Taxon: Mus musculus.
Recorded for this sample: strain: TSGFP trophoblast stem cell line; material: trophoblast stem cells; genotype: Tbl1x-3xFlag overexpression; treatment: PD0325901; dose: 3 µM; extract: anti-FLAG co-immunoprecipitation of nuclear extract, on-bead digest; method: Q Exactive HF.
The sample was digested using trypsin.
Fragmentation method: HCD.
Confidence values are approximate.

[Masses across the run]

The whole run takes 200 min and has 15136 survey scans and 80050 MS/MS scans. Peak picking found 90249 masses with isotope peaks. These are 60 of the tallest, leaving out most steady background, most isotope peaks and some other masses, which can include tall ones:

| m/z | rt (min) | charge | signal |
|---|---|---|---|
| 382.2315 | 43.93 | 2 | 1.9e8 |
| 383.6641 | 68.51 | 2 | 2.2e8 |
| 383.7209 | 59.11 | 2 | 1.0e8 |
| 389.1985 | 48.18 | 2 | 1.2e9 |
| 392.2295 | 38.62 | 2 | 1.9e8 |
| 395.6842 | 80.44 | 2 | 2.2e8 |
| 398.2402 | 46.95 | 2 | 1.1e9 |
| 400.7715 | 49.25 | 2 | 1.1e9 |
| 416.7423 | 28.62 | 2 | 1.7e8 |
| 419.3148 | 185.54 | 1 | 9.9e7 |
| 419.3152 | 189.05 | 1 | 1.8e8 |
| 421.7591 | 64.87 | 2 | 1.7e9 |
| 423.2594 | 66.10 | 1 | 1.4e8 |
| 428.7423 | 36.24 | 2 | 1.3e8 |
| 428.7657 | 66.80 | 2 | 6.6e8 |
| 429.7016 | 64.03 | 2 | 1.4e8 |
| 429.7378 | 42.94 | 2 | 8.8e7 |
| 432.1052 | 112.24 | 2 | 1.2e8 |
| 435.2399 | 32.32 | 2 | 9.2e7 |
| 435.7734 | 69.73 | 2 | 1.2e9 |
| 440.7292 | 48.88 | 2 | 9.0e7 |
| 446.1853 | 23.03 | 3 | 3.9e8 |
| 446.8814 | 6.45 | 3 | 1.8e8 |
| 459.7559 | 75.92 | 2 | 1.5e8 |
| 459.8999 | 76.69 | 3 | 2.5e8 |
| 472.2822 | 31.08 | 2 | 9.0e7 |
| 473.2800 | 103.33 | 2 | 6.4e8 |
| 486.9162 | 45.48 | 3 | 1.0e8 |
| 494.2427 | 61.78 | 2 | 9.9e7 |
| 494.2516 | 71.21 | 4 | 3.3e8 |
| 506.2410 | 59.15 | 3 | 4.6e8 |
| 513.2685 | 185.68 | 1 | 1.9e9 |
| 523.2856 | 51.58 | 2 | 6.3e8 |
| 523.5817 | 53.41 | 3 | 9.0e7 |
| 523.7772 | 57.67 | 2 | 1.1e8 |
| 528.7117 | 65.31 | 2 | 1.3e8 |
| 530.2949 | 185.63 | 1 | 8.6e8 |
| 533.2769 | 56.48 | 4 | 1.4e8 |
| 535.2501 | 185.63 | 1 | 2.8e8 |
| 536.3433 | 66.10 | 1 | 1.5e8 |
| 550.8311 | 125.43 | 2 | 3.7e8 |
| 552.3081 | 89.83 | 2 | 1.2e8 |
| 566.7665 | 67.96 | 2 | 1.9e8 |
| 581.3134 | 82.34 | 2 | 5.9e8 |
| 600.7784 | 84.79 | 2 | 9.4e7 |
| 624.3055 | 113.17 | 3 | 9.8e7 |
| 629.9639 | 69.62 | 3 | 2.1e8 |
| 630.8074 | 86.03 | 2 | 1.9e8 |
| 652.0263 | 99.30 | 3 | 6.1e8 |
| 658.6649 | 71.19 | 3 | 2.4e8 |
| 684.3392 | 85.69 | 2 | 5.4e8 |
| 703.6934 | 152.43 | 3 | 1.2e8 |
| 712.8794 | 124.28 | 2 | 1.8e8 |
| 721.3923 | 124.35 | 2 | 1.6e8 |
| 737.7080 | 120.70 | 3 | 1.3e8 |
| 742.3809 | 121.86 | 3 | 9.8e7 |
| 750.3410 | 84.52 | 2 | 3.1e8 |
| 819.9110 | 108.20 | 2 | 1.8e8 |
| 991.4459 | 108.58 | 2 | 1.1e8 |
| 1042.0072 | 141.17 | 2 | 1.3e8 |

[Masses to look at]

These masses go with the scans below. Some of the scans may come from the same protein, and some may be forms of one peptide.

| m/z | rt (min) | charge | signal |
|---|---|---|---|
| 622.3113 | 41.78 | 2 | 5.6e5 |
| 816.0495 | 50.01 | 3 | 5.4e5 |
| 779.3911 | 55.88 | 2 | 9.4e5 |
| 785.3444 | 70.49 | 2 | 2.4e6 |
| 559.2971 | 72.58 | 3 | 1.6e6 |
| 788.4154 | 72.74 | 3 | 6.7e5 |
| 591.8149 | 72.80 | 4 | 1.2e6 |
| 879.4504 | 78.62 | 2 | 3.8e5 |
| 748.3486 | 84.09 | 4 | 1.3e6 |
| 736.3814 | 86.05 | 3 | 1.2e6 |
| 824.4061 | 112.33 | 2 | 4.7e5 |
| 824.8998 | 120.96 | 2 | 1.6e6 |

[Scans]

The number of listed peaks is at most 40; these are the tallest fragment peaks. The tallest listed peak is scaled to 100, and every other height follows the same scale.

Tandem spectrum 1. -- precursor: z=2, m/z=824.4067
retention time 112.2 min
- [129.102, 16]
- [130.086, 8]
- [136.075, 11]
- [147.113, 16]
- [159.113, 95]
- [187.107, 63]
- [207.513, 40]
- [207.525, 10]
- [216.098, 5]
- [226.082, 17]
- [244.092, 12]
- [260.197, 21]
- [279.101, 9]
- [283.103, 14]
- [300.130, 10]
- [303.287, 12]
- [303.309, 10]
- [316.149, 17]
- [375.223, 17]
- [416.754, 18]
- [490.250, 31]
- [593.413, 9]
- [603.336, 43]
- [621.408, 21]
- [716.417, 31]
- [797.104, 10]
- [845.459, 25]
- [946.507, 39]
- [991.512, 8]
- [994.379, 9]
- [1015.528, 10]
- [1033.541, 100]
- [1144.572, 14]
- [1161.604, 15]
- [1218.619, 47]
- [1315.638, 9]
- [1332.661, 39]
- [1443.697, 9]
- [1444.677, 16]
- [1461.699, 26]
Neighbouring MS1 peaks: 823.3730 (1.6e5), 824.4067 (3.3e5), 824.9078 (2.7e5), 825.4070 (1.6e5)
Top candidate: SVENGQSTEILDDLK
Posterior probability: 99%
Runners-up: none
From: Protein ELYS (Ahctf1, Q8CJF7)
Marked peaks: 129.102 = y1-H2O, 130.086 = y1-NH3, 147.113 = y1, 159.113 = a2, 187.107 = b2, 216.098 = internal QS, 226.082 = internal EN-H2O, 244.092 = internal EN, 260.197 = y2, 300.130 = internal NGQ, 316.149 = b3, 375.223 = y3, 490.250 = y4, 603.336 = y5, 716.417 = y6, 845.459 = y7, 946.507 = y8, 1015.528 = y9-H2O, 1033.541 = y9, 1144.572 = y10-NH3, 1161.604 = y10, 1218.619 = y11, 1315.638 = y12-NH3, 1332.661 = y12, 1443.697 = y13-H2O, 1444.677 = y13-NH3, 1461.699 = y13

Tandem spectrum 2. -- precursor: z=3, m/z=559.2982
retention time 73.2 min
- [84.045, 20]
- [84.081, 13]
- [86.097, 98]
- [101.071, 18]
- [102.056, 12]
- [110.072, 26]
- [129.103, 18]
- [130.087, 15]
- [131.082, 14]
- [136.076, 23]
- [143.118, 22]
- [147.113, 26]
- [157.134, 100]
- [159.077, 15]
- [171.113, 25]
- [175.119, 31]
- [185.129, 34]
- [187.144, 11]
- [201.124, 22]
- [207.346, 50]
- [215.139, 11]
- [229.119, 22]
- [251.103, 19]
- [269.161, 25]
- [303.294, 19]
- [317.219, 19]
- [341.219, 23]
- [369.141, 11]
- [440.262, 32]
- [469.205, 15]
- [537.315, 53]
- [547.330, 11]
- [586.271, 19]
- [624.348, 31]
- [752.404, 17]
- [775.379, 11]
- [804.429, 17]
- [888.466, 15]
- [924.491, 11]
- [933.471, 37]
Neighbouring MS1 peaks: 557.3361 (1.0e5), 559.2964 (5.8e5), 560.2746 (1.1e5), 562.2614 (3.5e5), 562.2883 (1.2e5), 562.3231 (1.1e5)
Top candidate: VAPENQLTAQSPPAPR
Posterior probability: 90%
Runners-up: none
From: Protein ELYS (Ahctf1, Q8CJF7)
Marked peaks: 84.045 = immonium E-H2O, 86.097 = immonium L/I, 101.071 = immonium Q, 102.056 = immonium E, 143.118 = a2, 171.113 = b2, 175.119 = y1, 269.161 = y5^2+, 440.262 = y4, 469.205 = internal PENQ, 537.315 = y5, 624.348 = y6

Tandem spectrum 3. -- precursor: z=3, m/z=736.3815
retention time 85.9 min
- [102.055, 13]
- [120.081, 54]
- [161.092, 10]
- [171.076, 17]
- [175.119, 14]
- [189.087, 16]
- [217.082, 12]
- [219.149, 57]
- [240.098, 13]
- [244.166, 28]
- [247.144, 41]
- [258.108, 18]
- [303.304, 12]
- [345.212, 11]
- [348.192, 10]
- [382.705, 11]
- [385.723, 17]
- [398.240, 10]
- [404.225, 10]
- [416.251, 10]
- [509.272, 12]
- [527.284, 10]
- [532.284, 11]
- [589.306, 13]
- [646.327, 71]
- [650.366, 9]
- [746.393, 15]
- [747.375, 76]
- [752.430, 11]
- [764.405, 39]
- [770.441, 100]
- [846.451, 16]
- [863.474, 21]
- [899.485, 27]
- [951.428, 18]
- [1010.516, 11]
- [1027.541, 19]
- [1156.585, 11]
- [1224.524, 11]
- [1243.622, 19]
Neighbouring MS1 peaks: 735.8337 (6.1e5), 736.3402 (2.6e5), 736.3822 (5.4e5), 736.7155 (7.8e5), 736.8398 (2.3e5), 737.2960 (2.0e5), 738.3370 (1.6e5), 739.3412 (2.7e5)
Top candidate: QHALSLNVTSEQEPSAVATPK
Posterior probability: 99%
Runners-up: none
From: Protein ELYS (Ahctf1, Q8CJF7)
Marked peaks: 102.055 = immonium E, 161.092 = internal TS-CO, 171.076 = internal TS-H2O, 189.087 = internal TS, 217.082 = internal SE, 240.098 = internal EQ-H2O, 244.166 = y2, 258.108 = internal EQ, 345.212 = y3, 382.705 = b7^2+, 385.723 = y8^2+, 398.240 = y4-H2O, 416.251 = y4, 527.284 = internal PSAVAT, 650.366 = b6, 746.393 = b7-H2O, 747.375 = b7-NH3, 752.430 = y8-H2O, 764.405 = b7, 770.441 = y8, 846.451 = b8-NH3, 863.474 = b8, 899.485 = y9, 1010.516 = y10-NH3, 1027.541 = y10, 1156.585 = y11, 1243.622 = y12

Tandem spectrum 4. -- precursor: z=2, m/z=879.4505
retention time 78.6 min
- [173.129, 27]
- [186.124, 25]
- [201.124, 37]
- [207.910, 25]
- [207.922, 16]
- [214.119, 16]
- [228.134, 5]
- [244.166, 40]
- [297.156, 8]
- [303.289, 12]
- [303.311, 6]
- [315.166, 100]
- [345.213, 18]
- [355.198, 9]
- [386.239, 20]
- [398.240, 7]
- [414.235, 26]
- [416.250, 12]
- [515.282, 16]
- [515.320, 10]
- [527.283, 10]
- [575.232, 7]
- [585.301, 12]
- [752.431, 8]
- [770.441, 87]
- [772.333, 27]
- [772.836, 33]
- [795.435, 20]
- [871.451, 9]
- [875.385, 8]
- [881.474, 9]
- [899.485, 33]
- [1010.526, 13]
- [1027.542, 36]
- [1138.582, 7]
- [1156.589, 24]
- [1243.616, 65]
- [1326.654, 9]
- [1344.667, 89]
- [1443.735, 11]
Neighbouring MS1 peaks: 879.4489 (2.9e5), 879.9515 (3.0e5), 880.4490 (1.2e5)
Compared with scan 3, the neutral mass is about 449.24 Da lighter. Recurring here: that scan's y2, y3, y4, y8, y9, y10, y11 and y12. Moved by the same mass: scan 3's b6 to 201.124 (b2 here), b7 to 315.166 (b3 here), b8 to 414.235 (b4 here).
Top candidate: SLNVTSEQEPSAVATPK
Posterior probability: 99%
Runners-up: none
From: Protein ELYS (Ahctf1, Q8CJF7)
Marked peaks: 173.129 = a2, 186.124 = internal NV-CO, 201.124 = b2, 214.119 = internal NV, 228.134 = internal LN, 244.166 = y2, 297.156 = b3-H2O, 315.166 = b3, 345.213 = y3, 355.198 = internal PSAV, 386.239 = a4, 398.240 = y4-H2O, 414.235 = b4, 416.250 = y4, 515.282 = b5, 515.320 = y5, 527.283 = internal PSAVAT, 752.431 = y8-H2O, 770.441 = y8, 881.474 = y9-H2O, 899.485 = y9, 1027.542 = y10, 1138.582 = y11-H2O, 1156.589 = y11, 1243.616 = y12, 1326.654 = y13-H2O, 1344.667 = y13, 1443.735 = y14

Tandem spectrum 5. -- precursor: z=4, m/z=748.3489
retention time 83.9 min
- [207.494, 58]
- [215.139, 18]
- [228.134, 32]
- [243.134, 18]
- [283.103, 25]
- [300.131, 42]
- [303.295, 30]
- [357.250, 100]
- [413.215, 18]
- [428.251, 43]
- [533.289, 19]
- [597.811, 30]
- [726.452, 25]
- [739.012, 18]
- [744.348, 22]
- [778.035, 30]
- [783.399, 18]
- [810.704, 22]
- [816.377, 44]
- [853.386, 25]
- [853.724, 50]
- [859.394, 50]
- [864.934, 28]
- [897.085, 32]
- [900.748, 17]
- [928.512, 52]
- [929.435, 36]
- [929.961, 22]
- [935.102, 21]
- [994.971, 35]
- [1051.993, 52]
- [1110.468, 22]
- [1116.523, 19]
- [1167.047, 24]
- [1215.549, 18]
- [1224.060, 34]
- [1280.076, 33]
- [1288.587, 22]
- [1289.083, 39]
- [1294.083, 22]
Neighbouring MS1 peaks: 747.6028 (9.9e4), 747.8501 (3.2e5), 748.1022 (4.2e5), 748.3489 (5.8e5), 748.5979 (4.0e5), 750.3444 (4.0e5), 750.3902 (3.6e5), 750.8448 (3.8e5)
Top candidate: NANLEDTQNMEYKQDEHSDQQLPLK with an M+2 precursor
Posterior probability: 98%
Runners-up: none
From: Protein ELYS (Ahctf1, Q8CJF7)
Marked peaks: 215.139 = internal LE-CO, 228.134 = internal NL, 243.134 = internal LE, 283.103 = b3-NH3, 300.131 = b3, 357.250 = y3, 413.215 = b4, 533.289 = y9^2+, 597.811 = y10^2+, 726.452 = y6, 744.348 = y18^3+, 778.035 = y19^3+, 783.399 = y13^2+, 816.377 = y20^3+, 859.394 = y21^3+, 864.934 = y14^2+, 897.085 = y22^3+, 928.512 = y8, 935.102 = y23^3+, 994.971 = y16^2+, 1051.993 = y17^2+, 1215.549 = y20-NH3^2+, 1224.060 = y20^2+, 1280.076 = y21-NH3^2+, 1288.587 = y21^2+, 1289.083 = y21^2+ iso1

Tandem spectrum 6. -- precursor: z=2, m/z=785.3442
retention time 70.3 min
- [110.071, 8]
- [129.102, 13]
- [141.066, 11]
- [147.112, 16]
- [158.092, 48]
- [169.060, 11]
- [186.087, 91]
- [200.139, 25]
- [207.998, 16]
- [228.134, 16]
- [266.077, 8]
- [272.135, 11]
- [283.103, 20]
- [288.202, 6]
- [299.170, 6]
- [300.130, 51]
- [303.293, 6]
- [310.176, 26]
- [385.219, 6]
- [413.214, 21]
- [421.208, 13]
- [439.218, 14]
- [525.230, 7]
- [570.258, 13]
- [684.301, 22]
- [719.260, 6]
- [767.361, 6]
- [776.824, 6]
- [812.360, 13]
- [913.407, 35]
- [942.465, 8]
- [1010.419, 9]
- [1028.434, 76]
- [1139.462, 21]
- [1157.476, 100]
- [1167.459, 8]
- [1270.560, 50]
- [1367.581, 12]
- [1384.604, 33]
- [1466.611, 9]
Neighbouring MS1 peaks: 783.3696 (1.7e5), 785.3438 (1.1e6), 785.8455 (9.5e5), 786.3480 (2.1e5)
Top candidate: NANLEDTQNMEYK
Posterior probability: 99%
Runners-up: none
From: Protein ELYS (Ahctf1, Q8CJF7)
Marked peaks: 129.102 = y1-H2O, 147.112 = y1, 158.092 = a2, 169.060 = b2-NH3, 186.087 = b2, 200.139 = internal NL-CO, 228.134 = internal NL, 272.135 = a3, 283.103 = b3-NH3, 299.170 = internal ANL, 300.130 = b3, 310.176 = y2, 385.219 = a4, 413.214 = b4, 421.208 = y3-H2O, 439.218 = y3, 525.230 = b5-NH3, 570.258 = y4, 684.301 = y5, 776.824 = p-NH3^2+, 812.360 = y6, 913.407 = y7, 1010.419 = y8-H2O, 1028.434 = y8, 1139.462 = y9-H2O, 1157.476 = y9, 1270.560 = y10, 1367.581 = y11-NH3, 1384.604 = y11

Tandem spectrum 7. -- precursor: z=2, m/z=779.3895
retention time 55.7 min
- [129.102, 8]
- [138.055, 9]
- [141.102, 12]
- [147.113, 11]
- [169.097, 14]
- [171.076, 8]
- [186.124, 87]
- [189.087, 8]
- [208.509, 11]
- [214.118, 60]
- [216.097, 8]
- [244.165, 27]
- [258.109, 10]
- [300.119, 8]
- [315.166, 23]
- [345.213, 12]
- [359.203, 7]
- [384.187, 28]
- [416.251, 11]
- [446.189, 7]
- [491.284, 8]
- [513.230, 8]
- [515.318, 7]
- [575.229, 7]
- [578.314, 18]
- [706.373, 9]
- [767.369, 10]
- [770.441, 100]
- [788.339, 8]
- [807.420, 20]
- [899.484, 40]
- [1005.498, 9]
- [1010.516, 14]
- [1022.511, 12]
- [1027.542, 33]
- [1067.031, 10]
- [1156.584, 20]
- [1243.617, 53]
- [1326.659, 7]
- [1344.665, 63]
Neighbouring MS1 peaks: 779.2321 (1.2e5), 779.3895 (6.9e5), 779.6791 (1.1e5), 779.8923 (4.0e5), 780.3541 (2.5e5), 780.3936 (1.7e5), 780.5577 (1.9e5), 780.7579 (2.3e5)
Against scan 4, this peptide measures about 200.12 Da lighter. The peaks in common include that scan's y4, y5, y8, y9, y10, y11, y12 and y13. Shifted by that mass: scan 4's b4 to 214.118 (b2 here), b5 to 315.166 (b3 here).
Top candidate: NVTSEQEPSAVATPK
Posterior probability: 99%
Runners-up: none
From: Protein ELYS (Ahctf1, Q8CJF7)
Marked peaks: 129.102 = y1-H2O, 147.113 = y1, 171.076 = internal TS-H2O, 186.124 = a2, 189.087 = internal TS, 214.118 = b2, 244.165 = y2, 258.109 = internal EQ, 315.166 = b3, 345.213 = y3, 384.187 = b4-H2O, 416.251 = y4, 446.189 = internal TSEQ, 513.230 = b5-H2O, 515.318 = y5, 770.441 = y8, 788.339 = b7, 899.484 = y9, 1010.516 = y10-NH3, 1027.542 = y10, 1156.584 = y11, 1243.617 = y12, 1326.659 = y13-H2O, 1344.665 = y13

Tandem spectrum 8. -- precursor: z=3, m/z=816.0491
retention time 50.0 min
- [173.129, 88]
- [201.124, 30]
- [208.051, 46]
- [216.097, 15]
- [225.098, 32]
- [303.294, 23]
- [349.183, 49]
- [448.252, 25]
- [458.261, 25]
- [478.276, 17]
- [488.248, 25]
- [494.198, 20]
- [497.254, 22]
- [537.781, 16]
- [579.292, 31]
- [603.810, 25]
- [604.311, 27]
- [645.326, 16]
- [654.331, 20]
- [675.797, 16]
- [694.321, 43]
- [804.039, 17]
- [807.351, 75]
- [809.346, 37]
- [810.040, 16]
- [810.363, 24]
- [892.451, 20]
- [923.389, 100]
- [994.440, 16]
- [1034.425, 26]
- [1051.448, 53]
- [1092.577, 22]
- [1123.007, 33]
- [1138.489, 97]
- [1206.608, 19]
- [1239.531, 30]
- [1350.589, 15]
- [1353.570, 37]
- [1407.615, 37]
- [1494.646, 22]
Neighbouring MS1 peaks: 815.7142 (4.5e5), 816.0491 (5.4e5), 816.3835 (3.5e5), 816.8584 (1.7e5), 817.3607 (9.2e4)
Top candidate: TVKEPHAETVNTSQNDDMVSSR with an M+1 precursor
Posterior probability: 99%
Runners-up: none
From: Protein ELYS (Ahctf1, Q8CJF7)
Marked peaks: 173.129 = a2, 201.124 = b2, 216.097 = internal NT, 349.183 = y3, 448.252 = y4, 458.261 = b4, 488.248 = b9-H2O^2+, 497.254 = b9^2+, 537.781 = b10-H2O^2+, 579.292 = y5, 603.810 = b11^2+, 604.311 = b11^2+ iso1, 645.326 = b12-H2O^2+, 654.331 = b12^2+, 694.321 = y6, 809.346 = y7, 810.040 = p-NH3^3+, 892.451 = b8, 923.389 = y8, 994.440 = y18^2+, 1034.425 = y9-NH3, 1051.448 = y9, 1092.577 = b10, 1123.007 = y20^2+, 1138.489 = y10, 1206.608 = b11, 1239.531 = y11, 1353.570 = y12

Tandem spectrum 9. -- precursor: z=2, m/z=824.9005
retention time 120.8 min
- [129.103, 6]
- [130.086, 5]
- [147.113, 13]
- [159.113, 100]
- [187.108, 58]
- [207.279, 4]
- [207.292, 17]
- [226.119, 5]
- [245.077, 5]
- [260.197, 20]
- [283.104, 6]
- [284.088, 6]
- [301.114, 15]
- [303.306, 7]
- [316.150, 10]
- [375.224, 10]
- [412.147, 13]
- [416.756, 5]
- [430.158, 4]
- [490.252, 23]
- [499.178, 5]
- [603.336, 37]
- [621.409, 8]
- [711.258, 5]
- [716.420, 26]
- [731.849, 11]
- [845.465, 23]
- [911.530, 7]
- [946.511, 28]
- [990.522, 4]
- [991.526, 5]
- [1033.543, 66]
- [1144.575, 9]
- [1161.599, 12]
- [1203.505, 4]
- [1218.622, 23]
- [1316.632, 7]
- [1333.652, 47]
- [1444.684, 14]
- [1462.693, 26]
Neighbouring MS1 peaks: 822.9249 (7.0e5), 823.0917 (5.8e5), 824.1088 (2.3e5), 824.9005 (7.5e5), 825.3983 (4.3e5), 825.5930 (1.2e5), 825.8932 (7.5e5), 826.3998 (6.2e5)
Relative to scan 1, the neutral mass is about 0.99 Da heavier. Shared peaks include scan 1's y4, y5, y6, y7, y8, y9, y10 and y11. Shifted by that mass: scan 1's y12 to 1333.652, y13 to 1462.693.
Top candidate: SVEN[+0.9840]GQSTEILDDLK
Posterior probability: 99%
Runners-up: none
From: Protein ELYS (Ahctf1, Q8CJF7)
Marked peaks: 129.103 = y1-H2O, 130.086 = y1-NH3, 147.113 = y1, 159.113 = a2, 187.108 = b2, 245.077 = internal EN[+0.9840], 260.197 = y2, 301.114 = internal N[+0.9840]GQ, 316.150 = b3, 375.224 = y3, 430.158 = internal EN[+0.9840]GQ, 490.252 = y4, 603.336 = y5, 716.420 = y6, 731.849 = y13^2+, 845.465 = y7, 946.511 = y8, 1033.543 = y9, 1144.575 = y10-NH3, 1161.599 = y10, 1218.622 = y11, 1316.632 = y12-NH3, 1333.652 = y12, 1444.684 = y13-H2O, 1462.693 = y13

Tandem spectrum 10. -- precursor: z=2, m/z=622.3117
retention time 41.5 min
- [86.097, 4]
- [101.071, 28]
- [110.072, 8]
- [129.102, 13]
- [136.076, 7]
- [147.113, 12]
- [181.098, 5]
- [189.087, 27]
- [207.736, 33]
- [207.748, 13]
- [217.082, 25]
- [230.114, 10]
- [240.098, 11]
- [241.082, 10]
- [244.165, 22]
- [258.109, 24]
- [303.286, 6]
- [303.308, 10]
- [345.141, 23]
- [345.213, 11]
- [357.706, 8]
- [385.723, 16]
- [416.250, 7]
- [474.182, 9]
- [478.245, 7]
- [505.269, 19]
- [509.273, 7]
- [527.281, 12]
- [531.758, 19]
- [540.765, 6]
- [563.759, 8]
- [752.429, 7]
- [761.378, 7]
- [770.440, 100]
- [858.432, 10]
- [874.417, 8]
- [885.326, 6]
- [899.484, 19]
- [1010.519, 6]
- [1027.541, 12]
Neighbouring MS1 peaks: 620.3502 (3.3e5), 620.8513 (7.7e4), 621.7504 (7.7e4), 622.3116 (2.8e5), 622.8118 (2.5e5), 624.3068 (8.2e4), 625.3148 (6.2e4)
Compared with scan 7, this peptide measures about 314.16 Da lighter. Shared peaks include that scan's y1, y2, y3, y4, y8, y9 and y10. Moved by the same mass: that scan's b7 to 474.182 (b4 here).
Top candidate: SEQEPSAVATPK
Posterior probability: 99%
Runners-up: none
From: Protein ELYS (Ahctf1, Q8CJF7)
Marked peaks: 101.071 = immonium Q, 129.102 = y1-H2O, 147.113 = y1, 189.087 = a2, 217.082 = b2, 230.114 = internal EQ-CO, 240.098 = internal EQ-H2O, 244.165 = y2, 258.109 = internal EQ, 345.141 = b3, 345.213 = y3, 385.723 = y8^2+, 416.250 = y4, 474.182 = b4, 505.269 = y10-H2O^2+, 527.281 = internal PSAVAT, 752.429 = y8-H2O, 770.440 = y8, 899.484 = y9, 1010.519 = y10-NH3, 1027.541 = y10

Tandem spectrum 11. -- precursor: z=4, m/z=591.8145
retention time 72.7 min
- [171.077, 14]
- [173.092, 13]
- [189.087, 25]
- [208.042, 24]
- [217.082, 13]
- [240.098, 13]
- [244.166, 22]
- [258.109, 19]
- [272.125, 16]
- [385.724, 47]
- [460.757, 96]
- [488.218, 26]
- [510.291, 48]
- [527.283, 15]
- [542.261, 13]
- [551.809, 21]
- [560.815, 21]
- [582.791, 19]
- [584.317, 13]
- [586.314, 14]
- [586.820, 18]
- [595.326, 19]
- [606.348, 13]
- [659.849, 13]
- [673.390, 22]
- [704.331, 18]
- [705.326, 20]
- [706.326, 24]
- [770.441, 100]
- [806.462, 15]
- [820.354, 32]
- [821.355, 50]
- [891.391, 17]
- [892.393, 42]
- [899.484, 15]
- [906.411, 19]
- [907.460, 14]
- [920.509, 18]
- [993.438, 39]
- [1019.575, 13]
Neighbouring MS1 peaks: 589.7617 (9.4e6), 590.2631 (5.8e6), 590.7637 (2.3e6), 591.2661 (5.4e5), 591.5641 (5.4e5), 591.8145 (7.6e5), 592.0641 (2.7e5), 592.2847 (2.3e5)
Top candidate: RQHALSLNVTSEQEPSAVATPK with an M+1 precursor
Posterior probability: 90%
Runners-up: none
From: Protein ELYS (Ahctf1, Q8CJF7)
Marked peaks: 171.077 = internal TS-H2O, 173.092 = internal AT, 189.087 = internal TS, 217.082 = internal SE, 240.098 = internal EQ-H2O, 244.166 = y2, 258.109 = internal EQ, 385.724 = y8^2+, 460.757 = b8^2+, 510.291 = b9^2+, 527.283 = internal PSAVAT, 551.809 = b10-H2O^2+, 560.815 = b10^2+, 595.326 = b11-H2O^2+, 606.348 = b5, 659.849 = b12-H2O^2+, 673.390 = y7, 770.441 = y8, 806.462 = b7, 899.484 = y9, 920.509 = b8, 1019.575 = b9

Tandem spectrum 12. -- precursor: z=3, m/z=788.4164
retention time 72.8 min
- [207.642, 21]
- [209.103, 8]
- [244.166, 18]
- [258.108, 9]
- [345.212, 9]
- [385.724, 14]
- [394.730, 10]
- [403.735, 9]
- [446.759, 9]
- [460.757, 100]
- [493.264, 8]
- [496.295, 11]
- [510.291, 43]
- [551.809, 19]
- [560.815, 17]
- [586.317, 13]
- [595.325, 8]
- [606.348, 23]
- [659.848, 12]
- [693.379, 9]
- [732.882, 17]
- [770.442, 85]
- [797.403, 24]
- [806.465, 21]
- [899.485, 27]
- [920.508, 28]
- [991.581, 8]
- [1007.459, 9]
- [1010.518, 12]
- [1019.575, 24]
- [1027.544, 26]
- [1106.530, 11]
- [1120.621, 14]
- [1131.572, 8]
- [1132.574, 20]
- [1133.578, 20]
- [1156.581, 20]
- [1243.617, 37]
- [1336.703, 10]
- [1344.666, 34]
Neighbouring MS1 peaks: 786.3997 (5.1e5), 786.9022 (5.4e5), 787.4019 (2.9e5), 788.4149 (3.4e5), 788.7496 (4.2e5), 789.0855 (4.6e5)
Against scan 3, the neutral mass is about 156.10 Da heavier. The peaks in common include that scan's y2, y3, y8, y8^2+, y9, y10, y11 and y12. Shifted by that mass, divided by the ion's charge: scan 3's b6 to 806.465 (b7 here), b7 to 920.508 (b8 here), b7^2+ to 460.757 (b8^2+ here), b8 to 1019.575 (b9 here).
Top candidate: RQHALSLNVTSEQEPSAVATPK
Posterior probability: 99%
Runners-up: none
From: Protein ELYS (Ahctf1, Q8CJF7)
Marked peaks: 209.103 = internal HA, 244.166 = y2, 258.108 = internal EQ, 345.212 = y3, 385.724 = y8^2+, 394.730 = b7-H2O^2+, 403.735 = b7^2+, 460.757 = b8^2+, 493.264 = b4, 510.291 = b9^2+, 551.809 = b10-H2O^2+, 560.815 = b10^2+, 595.325 = b11-H2O^2+, 606.348 = b5, 659.848 = b12-H2O^2+, 693.379 = b6, 732.882 = b13^2+, 770.442 = y8, 797.403 = b14^2+, 806.465 = b7, 899.485 = y9, 920.508 = b8, 991.581 = a9, 1010.518 = y10-NH3, 1019.575 = b9, 1027.544 = y10, 1120.621 = b10, 1156.581 = y11, 1243.617 = y12, 1336.703 = b12, 1344.666 = y13

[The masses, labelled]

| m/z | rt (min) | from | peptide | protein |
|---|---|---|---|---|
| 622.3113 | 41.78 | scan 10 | SEQEPSAVATPK | Ahctf1 |
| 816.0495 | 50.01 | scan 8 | TVKEPHAETVNTSQNDDMVSSR with an M+1 precursor | Ahctf1 |
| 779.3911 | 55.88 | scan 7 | NVTSEQEPSAVATPK | Ahctf1 |
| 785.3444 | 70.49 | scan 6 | NANLEDTQNMEYK | Ahctf1 |
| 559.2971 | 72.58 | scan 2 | VAPENQLTAQSPPAPR | Ahctf1 |
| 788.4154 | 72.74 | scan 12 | RQHALSLNVTSEQEPSAVATPK | Ahctf1 |
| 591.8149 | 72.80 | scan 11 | RQHALSLNVTSEQEPSAVATPK with an M+1 precursor | Ahctf1 |
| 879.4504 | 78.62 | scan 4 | SLNVTSEQEPSAVATPK | Ahctf1 |
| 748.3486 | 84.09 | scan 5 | NANLEDTQNMEYKQDEHSDQQLPLK with an M+2 precursor | Ahctf1 |
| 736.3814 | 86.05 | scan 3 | QHALSLNVTSEQEPSAVATPK | Ahctf1 |
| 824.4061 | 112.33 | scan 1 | SVENGQSTEILDDLK | Ahctf1 |
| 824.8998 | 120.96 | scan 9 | SVEN[+0.9840]GQSTEILDDLK | Ahctf1 |

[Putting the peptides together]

- Scans 1, 2, 3, 4, 5, 6, 7, 8, 9, 10, 11 and 12: 10 peptides of Protein ELYS (Ahctf1, Q8CJF7). These scans cover residues 1713-1734, 1739-1760, 1782-1797, 1864-1878 and 1894-1918 of its 2243 residues.